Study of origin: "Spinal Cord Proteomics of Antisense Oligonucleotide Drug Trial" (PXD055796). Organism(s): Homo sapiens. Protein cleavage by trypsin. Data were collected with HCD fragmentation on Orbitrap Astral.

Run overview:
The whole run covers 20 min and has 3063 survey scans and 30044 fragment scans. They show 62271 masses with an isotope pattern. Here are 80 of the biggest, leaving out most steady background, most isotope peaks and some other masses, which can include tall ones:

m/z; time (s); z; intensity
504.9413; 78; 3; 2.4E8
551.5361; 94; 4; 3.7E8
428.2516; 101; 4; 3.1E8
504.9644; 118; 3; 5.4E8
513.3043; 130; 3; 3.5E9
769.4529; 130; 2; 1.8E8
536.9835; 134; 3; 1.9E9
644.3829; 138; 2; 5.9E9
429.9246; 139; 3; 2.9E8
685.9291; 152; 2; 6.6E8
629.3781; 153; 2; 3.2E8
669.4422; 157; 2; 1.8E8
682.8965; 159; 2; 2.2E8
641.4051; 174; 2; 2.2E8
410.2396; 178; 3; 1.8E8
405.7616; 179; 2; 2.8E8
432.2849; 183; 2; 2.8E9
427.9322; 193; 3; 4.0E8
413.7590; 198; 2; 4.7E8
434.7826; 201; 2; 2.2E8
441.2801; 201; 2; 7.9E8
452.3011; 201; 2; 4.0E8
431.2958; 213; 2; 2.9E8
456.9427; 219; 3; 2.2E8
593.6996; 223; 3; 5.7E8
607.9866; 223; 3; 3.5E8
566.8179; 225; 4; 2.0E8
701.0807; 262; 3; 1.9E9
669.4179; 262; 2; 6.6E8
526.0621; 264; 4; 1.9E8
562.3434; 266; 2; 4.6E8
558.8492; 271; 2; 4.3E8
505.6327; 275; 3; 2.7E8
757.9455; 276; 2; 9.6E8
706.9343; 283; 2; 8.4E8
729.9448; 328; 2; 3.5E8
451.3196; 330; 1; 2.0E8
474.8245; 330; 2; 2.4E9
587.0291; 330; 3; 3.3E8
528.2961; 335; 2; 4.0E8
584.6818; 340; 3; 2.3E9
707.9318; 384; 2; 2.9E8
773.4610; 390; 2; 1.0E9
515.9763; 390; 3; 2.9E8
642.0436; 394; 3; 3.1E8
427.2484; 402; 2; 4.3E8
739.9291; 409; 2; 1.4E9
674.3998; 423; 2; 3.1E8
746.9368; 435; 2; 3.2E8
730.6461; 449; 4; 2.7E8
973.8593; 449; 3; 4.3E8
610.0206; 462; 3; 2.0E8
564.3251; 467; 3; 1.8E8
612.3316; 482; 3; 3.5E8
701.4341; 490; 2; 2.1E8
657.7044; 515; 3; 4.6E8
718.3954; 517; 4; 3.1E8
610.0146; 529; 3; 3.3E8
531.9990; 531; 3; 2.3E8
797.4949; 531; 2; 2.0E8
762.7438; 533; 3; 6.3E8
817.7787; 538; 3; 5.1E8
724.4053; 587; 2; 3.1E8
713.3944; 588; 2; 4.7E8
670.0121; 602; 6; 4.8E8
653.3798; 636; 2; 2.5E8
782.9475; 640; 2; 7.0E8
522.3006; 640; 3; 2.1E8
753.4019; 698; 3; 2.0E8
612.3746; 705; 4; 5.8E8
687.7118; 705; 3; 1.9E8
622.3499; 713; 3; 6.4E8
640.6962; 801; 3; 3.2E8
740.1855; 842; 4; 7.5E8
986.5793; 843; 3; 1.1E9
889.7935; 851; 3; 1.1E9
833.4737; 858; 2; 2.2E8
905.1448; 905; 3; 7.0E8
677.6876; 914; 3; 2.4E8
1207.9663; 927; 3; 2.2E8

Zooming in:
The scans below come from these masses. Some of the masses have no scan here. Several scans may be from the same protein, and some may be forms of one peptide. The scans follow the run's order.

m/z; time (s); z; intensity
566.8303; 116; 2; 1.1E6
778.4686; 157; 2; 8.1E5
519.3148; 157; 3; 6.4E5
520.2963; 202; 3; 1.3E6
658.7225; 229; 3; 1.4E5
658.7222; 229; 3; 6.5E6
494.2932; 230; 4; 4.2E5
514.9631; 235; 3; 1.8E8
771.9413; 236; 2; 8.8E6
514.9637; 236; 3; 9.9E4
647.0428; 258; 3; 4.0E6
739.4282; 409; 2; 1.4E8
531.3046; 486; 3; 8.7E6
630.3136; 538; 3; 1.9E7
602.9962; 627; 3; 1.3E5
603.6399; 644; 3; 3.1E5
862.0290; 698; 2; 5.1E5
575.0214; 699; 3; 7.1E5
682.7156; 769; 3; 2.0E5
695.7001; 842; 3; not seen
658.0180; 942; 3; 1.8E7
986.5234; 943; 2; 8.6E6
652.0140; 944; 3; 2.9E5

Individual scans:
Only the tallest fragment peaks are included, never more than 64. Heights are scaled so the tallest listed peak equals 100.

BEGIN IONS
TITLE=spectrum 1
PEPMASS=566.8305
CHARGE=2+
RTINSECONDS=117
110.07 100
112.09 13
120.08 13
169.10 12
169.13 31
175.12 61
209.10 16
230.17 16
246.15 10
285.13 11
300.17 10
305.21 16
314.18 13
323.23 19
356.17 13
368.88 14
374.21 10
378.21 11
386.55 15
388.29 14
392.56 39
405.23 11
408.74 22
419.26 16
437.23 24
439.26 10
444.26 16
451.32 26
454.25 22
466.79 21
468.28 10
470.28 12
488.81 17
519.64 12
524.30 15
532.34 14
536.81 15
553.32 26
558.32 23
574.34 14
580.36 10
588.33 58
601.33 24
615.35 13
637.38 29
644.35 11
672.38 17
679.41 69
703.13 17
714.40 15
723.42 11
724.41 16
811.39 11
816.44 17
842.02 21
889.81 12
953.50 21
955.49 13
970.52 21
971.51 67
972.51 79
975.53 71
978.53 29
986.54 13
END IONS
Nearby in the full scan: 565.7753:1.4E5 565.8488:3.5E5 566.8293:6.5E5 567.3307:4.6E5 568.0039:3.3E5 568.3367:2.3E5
Fragment matches:
m/z 175.12: y1 +R
m/z 246.15: y2 +A
m/z 454.25: y4 +HA
m/z 601.33: y5 +F
m/z 714.40: y6 +I
m/z 419.26: b1 +[+304.2071]-N
m/z 532.34: b2 +I
m/z 679.41: b3 +F
m/z 408.74: b4++ +H
m/z 444.26: b5++ +A
m/z 300.17: y3-NH3
m/z 437.23: y4-NH3
m/z 558.32: precursor-NH3++
m/z 356.17: int. FHA
m/z 110.07: imm(H)
m/z 112.09: imm(R-NH3)
m/z 120.08: imm(F)
m/z 305.21: cleaved tag
Candidates, best first: {"[+304.2071]-NIFHAAR": "99%"}

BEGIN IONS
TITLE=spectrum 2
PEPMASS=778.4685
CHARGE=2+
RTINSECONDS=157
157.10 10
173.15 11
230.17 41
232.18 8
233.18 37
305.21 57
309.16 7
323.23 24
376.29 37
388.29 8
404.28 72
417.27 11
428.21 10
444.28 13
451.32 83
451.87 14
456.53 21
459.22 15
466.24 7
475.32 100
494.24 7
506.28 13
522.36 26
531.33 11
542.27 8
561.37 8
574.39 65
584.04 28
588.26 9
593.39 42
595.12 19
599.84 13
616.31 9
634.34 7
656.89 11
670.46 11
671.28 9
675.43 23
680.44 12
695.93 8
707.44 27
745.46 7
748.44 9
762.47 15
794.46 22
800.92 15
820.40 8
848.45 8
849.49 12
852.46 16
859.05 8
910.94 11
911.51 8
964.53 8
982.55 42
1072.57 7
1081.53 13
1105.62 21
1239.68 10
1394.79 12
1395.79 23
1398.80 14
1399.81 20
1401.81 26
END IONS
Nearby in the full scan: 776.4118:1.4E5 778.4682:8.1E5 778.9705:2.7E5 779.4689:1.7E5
Fragment matches:
m/z 451.32: y1 +K[+304.2071]
m/z 522.36: y2 +A
m/z 593.39: y3 +A
m/z 707.44: y4 +N
m/z 794.46: y5 +S
m/z 982.55: y7 +TS
m/z 404.28: b1 +[+304.2071]-V
m/z 475.32: b2 +A
m/z 574.39: b3 +V
m/z 675.43: b4 +T
m/z 762.47: b5 +S
m/z 849.49: b6 +S
m/z 1105.62: b9 +NAA
m/z 964.53: y7-H2O
m/z 376.29: a1
m/z 305.21: cleaved tag
Candidates, best first: {"[+304.2071]-VAVTSSNAAK[+304.2071]": "99%"}

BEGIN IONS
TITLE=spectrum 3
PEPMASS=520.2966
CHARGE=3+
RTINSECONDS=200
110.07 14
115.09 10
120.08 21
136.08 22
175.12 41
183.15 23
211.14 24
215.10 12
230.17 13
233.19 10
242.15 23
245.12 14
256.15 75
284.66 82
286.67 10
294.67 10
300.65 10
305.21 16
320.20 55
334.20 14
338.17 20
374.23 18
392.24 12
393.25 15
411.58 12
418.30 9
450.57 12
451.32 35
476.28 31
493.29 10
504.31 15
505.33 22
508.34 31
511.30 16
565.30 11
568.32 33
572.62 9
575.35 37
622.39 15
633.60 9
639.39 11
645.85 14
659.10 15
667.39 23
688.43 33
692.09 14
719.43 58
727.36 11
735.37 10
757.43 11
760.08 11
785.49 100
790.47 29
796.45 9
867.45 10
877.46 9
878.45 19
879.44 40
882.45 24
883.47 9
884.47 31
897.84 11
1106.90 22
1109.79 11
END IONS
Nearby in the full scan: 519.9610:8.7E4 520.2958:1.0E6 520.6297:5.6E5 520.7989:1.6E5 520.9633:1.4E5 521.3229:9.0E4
Fragment matches:
m/z 175.12: y1 +R
m/z 476.28: y4 +TIS
m/z 575.35: y5 +V
m/z 688.43: y6 +L
m/z 785.49: y7 +P
m/z 393.25: y7++
m/z 338.17: b3++ +[+304.2071]-C[+57.0215]H[+15.9949]G
m/z 245.12: y2-NH3
m/z 300.65: b2-H2O++
m/z 110.07: imm(H)
m/z 305.21: cleaved tag
Candidates, best first: {"[+304.2071]-C[+57.0215]H[+15.9949]GVPLVTISR": "55%"}

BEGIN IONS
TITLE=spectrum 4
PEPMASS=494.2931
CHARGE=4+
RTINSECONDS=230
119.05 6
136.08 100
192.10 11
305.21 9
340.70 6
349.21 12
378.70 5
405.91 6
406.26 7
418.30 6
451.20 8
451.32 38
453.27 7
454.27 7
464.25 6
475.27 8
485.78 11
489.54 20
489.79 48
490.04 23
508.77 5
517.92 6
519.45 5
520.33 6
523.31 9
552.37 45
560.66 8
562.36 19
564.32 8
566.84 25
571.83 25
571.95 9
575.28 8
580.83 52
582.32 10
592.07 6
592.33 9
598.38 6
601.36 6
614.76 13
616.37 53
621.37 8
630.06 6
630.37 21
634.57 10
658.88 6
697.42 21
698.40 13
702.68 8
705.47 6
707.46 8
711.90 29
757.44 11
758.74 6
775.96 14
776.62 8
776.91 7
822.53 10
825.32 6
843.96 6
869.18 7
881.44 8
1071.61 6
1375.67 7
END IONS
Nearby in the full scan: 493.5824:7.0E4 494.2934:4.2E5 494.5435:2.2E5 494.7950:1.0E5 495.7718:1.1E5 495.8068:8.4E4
Fragment matches:
m/z 451.32: y1 +K[+304.2071]
m/z 552.37: y2 +T
m/z 406.26: b1 +[+304.2071]-T
m/z 453.27: b5++
m/z 580.83: b8++ +PAS
m/z 630.37: b9++ +V
m/z 711.90: b10++ +Y
m/z 697.42: y3-H2O
m/z 698.40: y3-NH3
m/z 349.21: y3-H2O++
m/z 775.96: y11-H2O++
m/z 571.83: b8-H2O++
m/z 621.37: b9-H2O++
m/z 489.79: precursor-H2O++++
m/z 490.04: precursor-NH3++++
m/z 136.08: imm(Y)
m/z 305.21: cleaved tag
Candidates, best first: {"[+304.2071]-TETIRPASVYTK[+304.2071]": "99%"}

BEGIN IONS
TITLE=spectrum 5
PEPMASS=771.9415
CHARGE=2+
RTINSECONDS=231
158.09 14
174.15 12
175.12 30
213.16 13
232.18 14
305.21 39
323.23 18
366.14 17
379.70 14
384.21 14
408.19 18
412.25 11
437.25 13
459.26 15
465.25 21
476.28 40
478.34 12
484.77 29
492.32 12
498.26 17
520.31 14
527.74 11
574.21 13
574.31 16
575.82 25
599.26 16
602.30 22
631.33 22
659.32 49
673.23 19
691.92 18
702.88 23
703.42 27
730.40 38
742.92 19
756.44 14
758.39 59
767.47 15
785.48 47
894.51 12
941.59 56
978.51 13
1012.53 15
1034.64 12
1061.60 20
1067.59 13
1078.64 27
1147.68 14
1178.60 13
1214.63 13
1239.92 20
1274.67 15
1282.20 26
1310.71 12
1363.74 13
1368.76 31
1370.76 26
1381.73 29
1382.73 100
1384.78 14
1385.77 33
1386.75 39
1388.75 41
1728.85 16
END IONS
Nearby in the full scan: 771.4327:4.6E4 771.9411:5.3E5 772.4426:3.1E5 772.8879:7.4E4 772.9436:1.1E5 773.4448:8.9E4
Fragment matches:
m/z 175.12: y1 +R
m/z 476.28: y4 +TIS
m/z 785.48: y7 +PLV
m/z 941.59: y9 +GV
m/z 1078.64: y10 +H
m/z 465.25: b1 +[+304.2071]-C[+57.0215]
m/z 602.30: b2 +H
m/z 659.32: b3 +G
m/z 758.39: b4 +V
m/z 484.77: b6++ +PL
m/z 1067.59: b7 +V
m/z 1368.76: b10 +TIS
m/z 158.09: y1-NH3
m/z 459.26: y4-NH3
m/z 767.47: y7-H2O
m/z 1061.60: y10-NH3
m/z 575.82: b8-H2O++
m/z 437.25: a1
m/z 574.31: a2
m/z 631.33: a3
m/z 730.40: a4
m/z 305.21: cleaved tag
Candidates, best first: {"[+304.2071]-C[+57.0215]HGVPLVTISR": "99%"}

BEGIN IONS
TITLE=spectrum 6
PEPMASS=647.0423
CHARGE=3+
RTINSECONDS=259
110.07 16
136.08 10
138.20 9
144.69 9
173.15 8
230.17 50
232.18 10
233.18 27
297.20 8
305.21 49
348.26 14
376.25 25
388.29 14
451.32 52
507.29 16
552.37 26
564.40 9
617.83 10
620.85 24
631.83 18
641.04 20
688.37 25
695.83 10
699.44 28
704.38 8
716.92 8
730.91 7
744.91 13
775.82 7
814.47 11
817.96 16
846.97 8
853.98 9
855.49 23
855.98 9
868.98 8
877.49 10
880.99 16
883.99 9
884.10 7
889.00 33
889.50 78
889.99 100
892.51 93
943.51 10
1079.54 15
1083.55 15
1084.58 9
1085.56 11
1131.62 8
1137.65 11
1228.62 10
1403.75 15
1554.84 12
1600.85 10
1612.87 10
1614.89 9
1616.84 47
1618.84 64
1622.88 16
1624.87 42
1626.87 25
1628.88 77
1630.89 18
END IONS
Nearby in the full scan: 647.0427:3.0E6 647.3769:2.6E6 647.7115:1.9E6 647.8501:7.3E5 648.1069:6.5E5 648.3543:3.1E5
Fragment matches:
m/z 451.32: y1 +K[+304.2071]
m/z 552.37: y2 +T
m/z 699.44: y3 +F
m/z 814.47: y4 +D
m/z 943.51: y5 +E
m/z 716.92: y7++ +GK[+304.2071]
m/z 376.25: b1 +[+304.2071]-A
m/z 507.29: b2 +M
m/z 620.85: b6++
m/z 744.91: b8++ +FT
m/z 348.26: a1
m/z 641.04: precursor-H2O+++
m/z 305.21: cleaved tag
Candidates, best first: {"[+304.2071]-AMGK[+304.2071]EDFTK[+304.2071]": "99%"}

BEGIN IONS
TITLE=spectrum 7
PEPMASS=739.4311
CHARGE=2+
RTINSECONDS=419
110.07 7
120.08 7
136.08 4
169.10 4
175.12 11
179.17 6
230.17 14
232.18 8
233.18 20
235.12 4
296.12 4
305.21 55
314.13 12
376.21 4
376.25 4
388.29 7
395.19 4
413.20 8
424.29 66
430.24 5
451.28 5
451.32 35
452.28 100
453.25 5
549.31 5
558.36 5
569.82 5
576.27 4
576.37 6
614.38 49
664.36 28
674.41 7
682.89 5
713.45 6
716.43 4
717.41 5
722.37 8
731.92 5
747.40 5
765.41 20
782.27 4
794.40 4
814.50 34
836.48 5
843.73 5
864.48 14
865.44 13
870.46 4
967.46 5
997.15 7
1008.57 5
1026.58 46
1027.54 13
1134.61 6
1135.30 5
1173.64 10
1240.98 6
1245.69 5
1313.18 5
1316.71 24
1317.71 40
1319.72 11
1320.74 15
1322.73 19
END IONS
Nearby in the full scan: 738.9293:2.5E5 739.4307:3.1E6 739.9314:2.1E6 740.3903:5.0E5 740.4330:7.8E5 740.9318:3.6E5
Fragment matches:
m/z 451.32: y1 +K[+304.2071]
m/z 614.38: y2 +Y
m/z 713.45: y3 +V
m/z 814.50: y4 +T
m/z 1026.58: y6 +PD
m/z 452.28: b1 +[+304.2071]-F
m/z 664.36: b3 +PD
m/z 765.41: b4 +T
m/z 864.48: b5 +V
m/z 1027.54: b6 +Y
m/z 1008.57: y6-H2O
m/z 747.40: b4-H2O
m/z 424.29: a1
m/z 836.48: a5
m/z 296.12: int. PDT-H2O
m/z 314.13: int. PDT
m/z 413.20: int. PDTV
m/z 120.08: imm(F)
m/z 136.08: imm(Y)
m/z 305.21: cleaved tag
Candidates, best first: {"[+304.2071]-FPDTVYK[+304.2071]": "95%"}

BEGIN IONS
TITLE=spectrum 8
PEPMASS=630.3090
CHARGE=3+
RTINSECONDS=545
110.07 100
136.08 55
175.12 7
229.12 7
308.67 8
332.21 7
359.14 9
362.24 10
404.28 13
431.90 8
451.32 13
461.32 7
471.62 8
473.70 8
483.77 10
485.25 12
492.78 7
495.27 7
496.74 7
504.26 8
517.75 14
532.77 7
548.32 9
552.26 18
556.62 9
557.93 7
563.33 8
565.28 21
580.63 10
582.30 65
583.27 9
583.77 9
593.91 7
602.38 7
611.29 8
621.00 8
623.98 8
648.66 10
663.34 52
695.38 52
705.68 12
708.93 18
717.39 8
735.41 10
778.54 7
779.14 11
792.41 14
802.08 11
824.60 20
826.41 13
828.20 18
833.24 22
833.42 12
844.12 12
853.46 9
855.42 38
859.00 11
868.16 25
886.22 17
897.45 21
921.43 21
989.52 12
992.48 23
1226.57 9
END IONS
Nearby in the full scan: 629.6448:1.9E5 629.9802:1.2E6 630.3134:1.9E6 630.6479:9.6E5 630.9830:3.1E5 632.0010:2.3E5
Fragment matches:
m/z 175.12: y1 +R
m/z 485.25: y3 +YF
m/z 582.30: y4 +P
m/z 695.38: y5 +L
m/z 855.42: y6 +C[+57.0215]
m/z 992.48: y7 +H
m/z 496.74: y7++
m/z 1226.57: y9 +YA
m/z 362.24: b1 +[+304.2071]-G
m/z 548.32: b2 +W
m/z 663.34: b3 +D
m/z 826.41: b4 +Y
m/z 897.45: b5 +A
m/z 517.75: b6++ +H
m/z 565.28: y4-NH3
m/z 110.07: imm(H)
m/z 136.08: imm(Y)
Candidates, best first: {"[+304.2071]-GWDYAHC[+57.0215]LPYFR": "99%"}

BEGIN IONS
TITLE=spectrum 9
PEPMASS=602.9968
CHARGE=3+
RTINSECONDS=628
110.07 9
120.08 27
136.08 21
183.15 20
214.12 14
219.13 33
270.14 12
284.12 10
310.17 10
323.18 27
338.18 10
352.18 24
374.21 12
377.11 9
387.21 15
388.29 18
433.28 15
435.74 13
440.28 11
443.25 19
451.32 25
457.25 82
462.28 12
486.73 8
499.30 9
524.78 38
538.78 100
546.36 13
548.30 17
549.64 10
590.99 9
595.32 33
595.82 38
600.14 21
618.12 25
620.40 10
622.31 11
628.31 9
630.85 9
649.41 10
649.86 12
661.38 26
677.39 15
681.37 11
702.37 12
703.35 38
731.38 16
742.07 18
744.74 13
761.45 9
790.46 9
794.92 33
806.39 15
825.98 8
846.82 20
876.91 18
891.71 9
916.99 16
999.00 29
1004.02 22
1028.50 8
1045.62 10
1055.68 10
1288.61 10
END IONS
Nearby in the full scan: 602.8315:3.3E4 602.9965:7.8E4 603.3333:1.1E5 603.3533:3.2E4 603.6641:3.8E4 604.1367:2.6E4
Fragment matches:
m/z 219.13: y2 +SI
m/z 703.35: b3 +[+304.2071]-THC[+57.0215]
m/z 352.18: b3++
m/z 457.25: b5++ +PI
m/z 538.78: b6++ +Y
m/z 595.32: b7++ +L
m/z 794.92: b11++
m/z 374.21: int. PIY
m/z 110.07: imm(H)
m/z 136.08: imm(Y)
m/z 595.82: b7++ iso1
Candidates, best first: {"[+304.2071]-THC[+57.0215]PIYLVNVSSI": "35%"}

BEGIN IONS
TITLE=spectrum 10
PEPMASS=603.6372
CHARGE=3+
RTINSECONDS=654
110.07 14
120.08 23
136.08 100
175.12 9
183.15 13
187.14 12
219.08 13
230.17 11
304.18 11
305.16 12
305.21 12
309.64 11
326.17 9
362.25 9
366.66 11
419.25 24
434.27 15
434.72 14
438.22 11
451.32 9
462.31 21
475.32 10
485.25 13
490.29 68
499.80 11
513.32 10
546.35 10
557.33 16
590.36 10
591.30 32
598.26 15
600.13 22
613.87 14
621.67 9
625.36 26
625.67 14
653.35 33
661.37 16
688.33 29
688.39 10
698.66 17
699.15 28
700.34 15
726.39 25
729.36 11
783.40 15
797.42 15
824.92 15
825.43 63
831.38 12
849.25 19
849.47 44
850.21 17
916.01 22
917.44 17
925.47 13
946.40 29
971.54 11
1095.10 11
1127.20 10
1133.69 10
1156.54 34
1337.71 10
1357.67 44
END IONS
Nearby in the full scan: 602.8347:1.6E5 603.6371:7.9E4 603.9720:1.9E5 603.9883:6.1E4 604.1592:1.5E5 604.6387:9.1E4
Fragment matches:
m/z 175.12: y1 +R
m/z 485.25: y3 +YF
m/z 700.34: y5 +SQ
m/z 831.38: y6 +M
m/z 946.40: y7 +D
m/z 1156.54: y9 +PL
m/z 419.25: b1 +[+304.2071]-N
m/z 490.29: b2 +A
m/z 653.35: b3 +Y
m/z 305.16: y2-NH3
m/z 625.36: a3
m/z 326.17: int. PLD
m/z 120.08: imm(F)
m/z 136.08: imm(Y)
m/z 305.21: cleaved tag
Candidates, best first: {"[+304.2071]-NAYPLDMSQYFR": "99%"}

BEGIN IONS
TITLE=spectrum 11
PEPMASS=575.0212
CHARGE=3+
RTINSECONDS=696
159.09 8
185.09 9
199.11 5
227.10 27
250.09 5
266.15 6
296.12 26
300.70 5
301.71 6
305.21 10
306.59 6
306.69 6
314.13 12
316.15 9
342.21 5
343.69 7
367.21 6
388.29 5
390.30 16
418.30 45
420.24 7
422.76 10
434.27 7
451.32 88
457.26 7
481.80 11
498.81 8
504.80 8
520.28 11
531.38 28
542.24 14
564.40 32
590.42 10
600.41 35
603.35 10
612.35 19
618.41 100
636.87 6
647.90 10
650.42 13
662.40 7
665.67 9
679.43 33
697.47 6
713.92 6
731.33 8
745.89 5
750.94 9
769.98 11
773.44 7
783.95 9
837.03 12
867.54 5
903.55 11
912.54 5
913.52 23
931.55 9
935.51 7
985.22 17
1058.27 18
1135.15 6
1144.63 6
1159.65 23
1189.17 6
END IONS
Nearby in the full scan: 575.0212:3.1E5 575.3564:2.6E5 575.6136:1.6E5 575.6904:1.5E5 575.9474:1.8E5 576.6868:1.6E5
Fragment matches:
m/z 451.32: y1 +K[+304.2071]
m/z 564.40: y2 +I
m/z 679.43: y3 +D
m/z 504.80: y6++ +ESL
m/z 418.30: b1 +[+304.2071]-L
m/z 531.38: b2 +L
m/z 618.41: b3 +S
m/z 931.55: b6 +PES
m/z 1159.65: b8 +LD
m/z 662.40: y3-NH3
m/z 600.41: b3-H2O
m/z 913.52: b6-H2O
m/z 390.30: a1
m/z 590.42: a3
m/z 903.55: a6
m/z 185.09: int. SP
m/z 199.11: int. PE-CO
m/z 227.10: int. PE
m/z 296.12: int. SPE-H2O
m/z 314.13: int. SPE
m/z 316.15: int. SLD
m/z 542.24: int. PESLD
m/z 305.21: cleaved tag
Candidates, best first: {"[+304.2071]-LLSPESLDIK[+304.2071]": "99%"}

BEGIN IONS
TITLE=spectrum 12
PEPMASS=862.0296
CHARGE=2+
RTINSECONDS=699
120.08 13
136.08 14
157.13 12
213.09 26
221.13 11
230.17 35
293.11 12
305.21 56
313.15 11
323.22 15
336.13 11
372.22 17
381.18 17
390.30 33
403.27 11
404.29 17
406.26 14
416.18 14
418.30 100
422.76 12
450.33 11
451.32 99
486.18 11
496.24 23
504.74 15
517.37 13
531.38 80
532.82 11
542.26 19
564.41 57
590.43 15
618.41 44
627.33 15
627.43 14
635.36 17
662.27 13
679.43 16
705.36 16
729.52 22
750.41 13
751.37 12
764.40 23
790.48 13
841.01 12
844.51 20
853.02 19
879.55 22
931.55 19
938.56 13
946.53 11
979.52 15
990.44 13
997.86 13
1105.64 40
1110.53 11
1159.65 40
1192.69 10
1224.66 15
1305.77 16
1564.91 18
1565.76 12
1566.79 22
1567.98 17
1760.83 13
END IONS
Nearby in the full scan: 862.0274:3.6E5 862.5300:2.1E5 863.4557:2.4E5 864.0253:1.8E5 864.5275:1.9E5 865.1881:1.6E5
The same neutral mass as scan 11, at another charge and at about the same time. Shared peaks include scan 11's b1, b2, b3, b6, b8, y1, y2 and y3.
Fragment matches:
m/z 451.32: y1 +K[+304.2071]
m/z 564.41: y2 +I
m/z 679.43: y3 +D
m/z 879.55: y5 +SL
m/z 1105.64: y7 +PE
m/z 1192.69: y8 +S
m/z 1305.77: y9 +L
m/z 418.30: b1 +[+304.2071]-L
m/z 531.38: b2 +L
m/z 618.41: b3 +S
m/z 844.51: b5 +PE
m/z 931.55: b6 +S
m/z 1159.65: b8 +LD
m/z 390.30: a1
m/z 590.43: a3
m/z 853.02: precursor-H2O++
m/z 305.21: cleaved tag
Candidates, best first: {"[+304.2071]-LLSPESLDIK[+304.2071]": "99%"}

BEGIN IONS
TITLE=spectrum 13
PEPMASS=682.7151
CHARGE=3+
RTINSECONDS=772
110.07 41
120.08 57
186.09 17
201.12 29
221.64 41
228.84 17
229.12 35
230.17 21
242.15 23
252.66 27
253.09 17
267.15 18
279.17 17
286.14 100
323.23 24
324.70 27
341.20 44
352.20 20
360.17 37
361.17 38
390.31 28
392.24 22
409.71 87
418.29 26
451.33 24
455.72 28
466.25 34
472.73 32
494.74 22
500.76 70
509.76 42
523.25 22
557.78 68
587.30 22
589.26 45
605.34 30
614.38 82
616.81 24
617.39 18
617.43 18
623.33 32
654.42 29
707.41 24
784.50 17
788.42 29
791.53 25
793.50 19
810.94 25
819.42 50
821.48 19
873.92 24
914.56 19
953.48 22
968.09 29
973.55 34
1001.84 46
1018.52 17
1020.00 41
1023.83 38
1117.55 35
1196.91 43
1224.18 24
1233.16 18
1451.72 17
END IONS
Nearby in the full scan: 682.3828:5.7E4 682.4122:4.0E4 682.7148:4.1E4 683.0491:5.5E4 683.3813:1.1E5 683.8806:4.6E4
Fragment matches:
m/z 914.56: y8
m/z 221.64: b1++ +[+304.2071]-H
m/z 352.20: b3++ +FN
m/z 409.71: b4++ +D
m/z 466.25: b5++ +I
m/z 1018.52: b6 +S
m/z 509.76: b6++
m/z 623.33: b8++ +NL
m/z 392.24: y7-H2O++
m/z 500.76: b6-H2O++
m/z 557.78: b7-H2O++
m/z 110.07: imm(H)
m/z 120.08: imm(F)
Candidates, best first: {"[+304.2071]-HFNDISNLIASEIIR": "98%"}

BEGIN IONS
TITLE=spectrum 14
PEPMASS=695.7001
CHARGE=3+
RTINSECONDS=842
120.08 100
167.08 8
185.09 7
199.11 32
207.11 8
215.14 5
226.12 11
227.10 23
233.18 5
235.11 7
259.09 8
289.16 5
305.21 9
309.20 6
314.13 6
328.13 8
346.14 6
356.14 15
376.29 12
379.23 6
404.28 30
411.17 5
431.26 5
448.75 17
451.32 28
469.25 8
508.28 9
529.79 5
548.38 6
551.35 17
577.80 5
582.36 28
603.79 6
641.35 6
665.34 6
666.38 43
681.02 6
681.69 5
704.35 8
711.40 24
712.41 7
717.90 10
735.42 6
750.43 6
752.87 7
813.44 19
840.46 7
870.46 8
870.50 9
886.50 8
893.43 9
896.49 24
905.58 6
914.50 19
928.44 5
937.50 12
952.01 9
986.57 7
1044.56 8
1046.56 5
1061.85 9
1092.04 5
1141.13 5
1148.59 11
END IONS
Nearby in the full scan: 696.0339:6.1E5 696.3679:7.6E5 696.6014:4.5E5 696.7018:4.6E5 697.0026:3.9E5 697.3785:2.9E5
Fragment matches:
m/z 451.32: y1 +K[+304.2071]
m/z 582.36: y2 +M
m/z 711.40: y3 +E
m/z 840.46: y4 +E
m/z 937.50: y5 +P
m/z 469.25: y5++
m/z 404.28: b1 +[+304.2071]-V
m/z 551.35: b2 +F
m/z 666.38: b3 +D
m/z 813.44: b4 +F
m/z 914.50: b5 +T
m/z 1148.59: b7 +FS
m/z 896.49: b5-H2O
m/z 376.29: a1
m/z 886.50: a5
m/z 167.08: int. SP-H2O
m/z 185.09: int. SP
m/z 199.11: int. PE-CO
m/z 207.11: int. FS-CO
m/z 227.10: int. PE
m/z 235.11: int. FS
m/z 259.09: int. EE
m/z 314.13: int. SPE
m/z 356.14: int. PEE
m/z 120.08: imm(F)
m/z 305.21: cleaved tag
Candidates, best first: {"[+304.2071]-VFDFTFSPEEMK[+304.2071]": "99%"}

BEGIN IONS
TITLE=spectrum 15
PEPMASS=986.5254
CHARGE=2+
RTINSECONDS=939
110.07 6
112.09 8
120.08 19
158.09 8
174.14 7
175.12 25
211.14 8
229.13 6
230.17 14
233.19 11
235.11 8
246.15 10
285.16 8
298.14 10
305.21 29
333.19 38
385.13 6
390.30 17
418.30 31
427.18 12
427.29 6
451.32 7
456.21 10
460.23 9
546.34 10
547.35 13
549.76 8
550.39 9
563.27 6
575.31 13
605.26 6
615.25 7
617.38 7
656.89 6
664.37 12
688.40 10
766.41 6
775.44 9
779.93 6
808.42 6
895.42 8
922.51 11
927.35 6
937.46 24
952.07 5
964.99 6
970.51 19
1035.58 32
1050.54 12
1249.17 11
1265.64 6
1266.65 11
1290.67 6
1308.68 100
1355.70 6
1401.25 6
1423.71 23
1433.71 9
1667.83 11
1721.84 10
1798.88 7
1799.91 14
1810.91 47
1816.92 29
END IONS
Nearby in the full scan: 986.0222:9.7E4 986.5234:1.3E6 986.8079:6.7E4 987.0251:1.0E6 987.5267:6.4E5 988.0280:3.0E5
Fragment matches:
m/z 175.12: y1 +R
m/z 246.15: y2 +A
m/z 333.19: y3 +S
m/z 575.31: y5 +LE
m/z 688.40: y6 +L
m/z 775.44: y7 +S
m/z 922.51: y8 +F
m/z 1035.58: y9 +I
m/z 1308.68: y12 +GSE
m/z 1423.71: y13 +D
m/z 418.30: b1 +[+304.2071]-L
m/z 664.37: b3 +MD
m/z 808.42: b5 +GS
m/z 937.46: b6 +E
m/z 1050.54: b7 +I
m/z 158.09: y1-NH3
m/z 229.13: y2-NH3
m/z 1290.67: y12-H2O
m/z 1266.65: b9-H2O
m/z 390.30: a1
m/z 235.11: int. FS
m/z 112.09: imm(R-NH3)
m/z 120.08: imm(F)
m/z 305.21: cleaved tag
Candidates, best first: {"[+304.2071]-LMDGSEIFSLLESAR": "99%"}

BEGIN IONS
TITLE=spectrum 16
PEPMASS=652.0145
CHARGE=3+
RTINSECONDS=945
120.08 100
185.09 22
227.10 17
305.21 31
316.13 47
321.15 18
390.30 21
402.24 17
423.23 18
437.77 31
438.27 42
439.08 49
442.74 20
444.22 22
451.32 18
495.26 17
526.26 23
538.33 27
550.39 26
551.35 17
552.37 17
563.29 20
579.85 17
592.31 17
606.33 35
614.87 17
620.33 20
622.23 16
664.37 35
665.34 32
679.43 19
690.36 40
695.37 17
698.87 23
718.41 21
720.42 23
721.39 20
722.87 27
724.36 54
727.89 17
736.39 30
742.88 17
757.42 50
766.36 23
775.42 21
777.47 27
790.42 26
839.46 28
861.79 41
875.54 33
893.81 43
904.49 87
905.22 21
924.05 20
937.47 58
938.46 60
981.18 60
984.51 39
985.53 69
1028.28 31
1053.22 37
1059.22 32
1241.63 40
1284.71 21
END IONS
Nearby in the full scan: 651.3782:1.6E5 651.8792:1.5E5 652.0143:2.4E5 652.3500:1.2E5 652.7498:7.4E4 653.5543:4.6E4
Fragment matches:
m/z 444.22: y4
m/z 757.42: y7 +SLL
m/z 904.49: y8 +F
m/z 664.37: b3 +[+304.2071]-LMD
m/z 721.39: b4 +G
m/z 937.47: b6 +SE
m/z 790.42: b5-H2O
m/z 390.30: a1
m/z 120.08: imm(F)
m/z 305.21: cleaved tag
Candidates, best first: {"[+304.2071]-LMDGSEIFSLLES[-18.0106]AR": "20%", "[+304.2071]-LMDGSEIFSLLE[-18.0106]SAR": "15%", "[+304.2071]-LMDGSEIFS[-18.0106]LLESAR": "5%"}
Too few site-determining ions to place the modification firmly.

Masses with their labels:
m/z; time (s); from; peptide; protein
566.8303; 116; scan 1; [+304.2071]-NIFHAAR; ATL1
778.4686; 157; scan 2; [+304.2071]-VAVTSSNAAK[+304.2071]; DPYSL5
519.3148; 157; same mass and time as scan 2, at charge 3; [+304.2071]-VAVTSSNAAK[+304.2071]; DPYSL5
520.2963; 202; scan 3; [+304.2071]-C[+57.0215]H[+15.9949]GVPLVTISR (uncertain); DPYSL5 (or a close relative), if the peptide is right
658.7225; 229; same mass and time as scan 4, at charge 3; [+304.2071]-TETIRPASVYTK[+304.2071]; CPT2
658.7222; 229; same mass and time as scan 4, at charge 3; [+304.2071]-TETIRPASVYTK[+304.2071]; CPT2
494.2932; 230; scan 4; [+304.2071]-TETIRPASVYTK[+304.2071]; CPT2
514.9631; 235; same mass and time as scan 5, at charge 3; [+304.2071]-C[+57.0215]HGVPLVTISR; DPYSL5 (or a close relative)
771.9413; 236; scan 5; [+304.2071]-C[+57.0215]HGVPLVTISR; DPYSL5 (or a close relative)
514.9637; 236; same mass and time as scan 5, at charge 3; [+304.2071]-C[+57.0215]HGVPLVTISR; DPYSL5 (or a close relative)
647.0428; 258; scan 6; [+304.2071]-AMGK[+304.2071]EDFTK[+304.2071]; DPYSL5
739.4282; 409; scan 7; [+304.2071]-FPDTVYK[+304.2071]; DPYSL5
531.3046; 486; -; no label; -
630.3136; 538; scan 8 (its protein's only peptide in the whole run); [+304.2071]-GWDYAHC[+57.0215]LPYFR; CHDH (rests on one peptide)
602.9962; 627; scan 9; [+304.2071]-THC[+57.0215]PIYLVNVSSI (only a guess); DPYSL5, if the peptide is right
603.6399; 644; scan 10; [+304.2071]-NAYPLDMSQYFR; CPT2
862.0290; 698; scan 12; [+304.2071]-LLSPESLDIK[+304.2071]; ATL1
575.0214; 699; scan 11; [+304.2071]-LLSPESLDIK[+304.2071]; ATL1
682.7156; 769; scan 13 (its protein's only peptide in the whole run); [+304.2071]-HFNDISNLIASEIIR; RASGRF1 (rests on one peptide)
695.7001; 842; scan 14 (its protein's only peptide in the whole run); [+304.2071]-VFDFTFSPEEMK[+304.2071]; AKR1A1 (rests on one peptide)
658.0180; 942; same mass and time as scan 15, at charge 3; [+304.2071]-LMDGSEIFSLLESAR; EPB41L3
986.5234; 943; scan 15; [+304.2071]-LMDGSEIFSLLESAR; EPB41L3
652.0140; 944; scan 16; [+304.2071]-LMDGSEIFSLLES[-18.0106]AR (only a guess); EPB41L3, if the peptide is right

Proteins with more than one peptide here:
- Scans 1, 11 and 12: 2 peptides of Atlastin-1 (ATL1, Q8WXF7). These scans cover residues 304-313 and 440-446 of its 558 residues.
- Scans 2, 5, 6 and 7: 4 peptides of Dihydropyrimidinase-related protein 5 (DPYSL5, Q9BPU6). These scans cover residues 335-343, 374-383, 432-442 and 467-473 of its 564 residues. 1 of the peptides could also come from a close relative. Scans 3 and 9 may belong here too.
- Scans 4 and 10: 2 peptides of Carnitine O-palmitoyltransferase 2, mitochondrial (CPT2, P23786). These scans cover residues 208-219 and 499-510 of its 658 residues.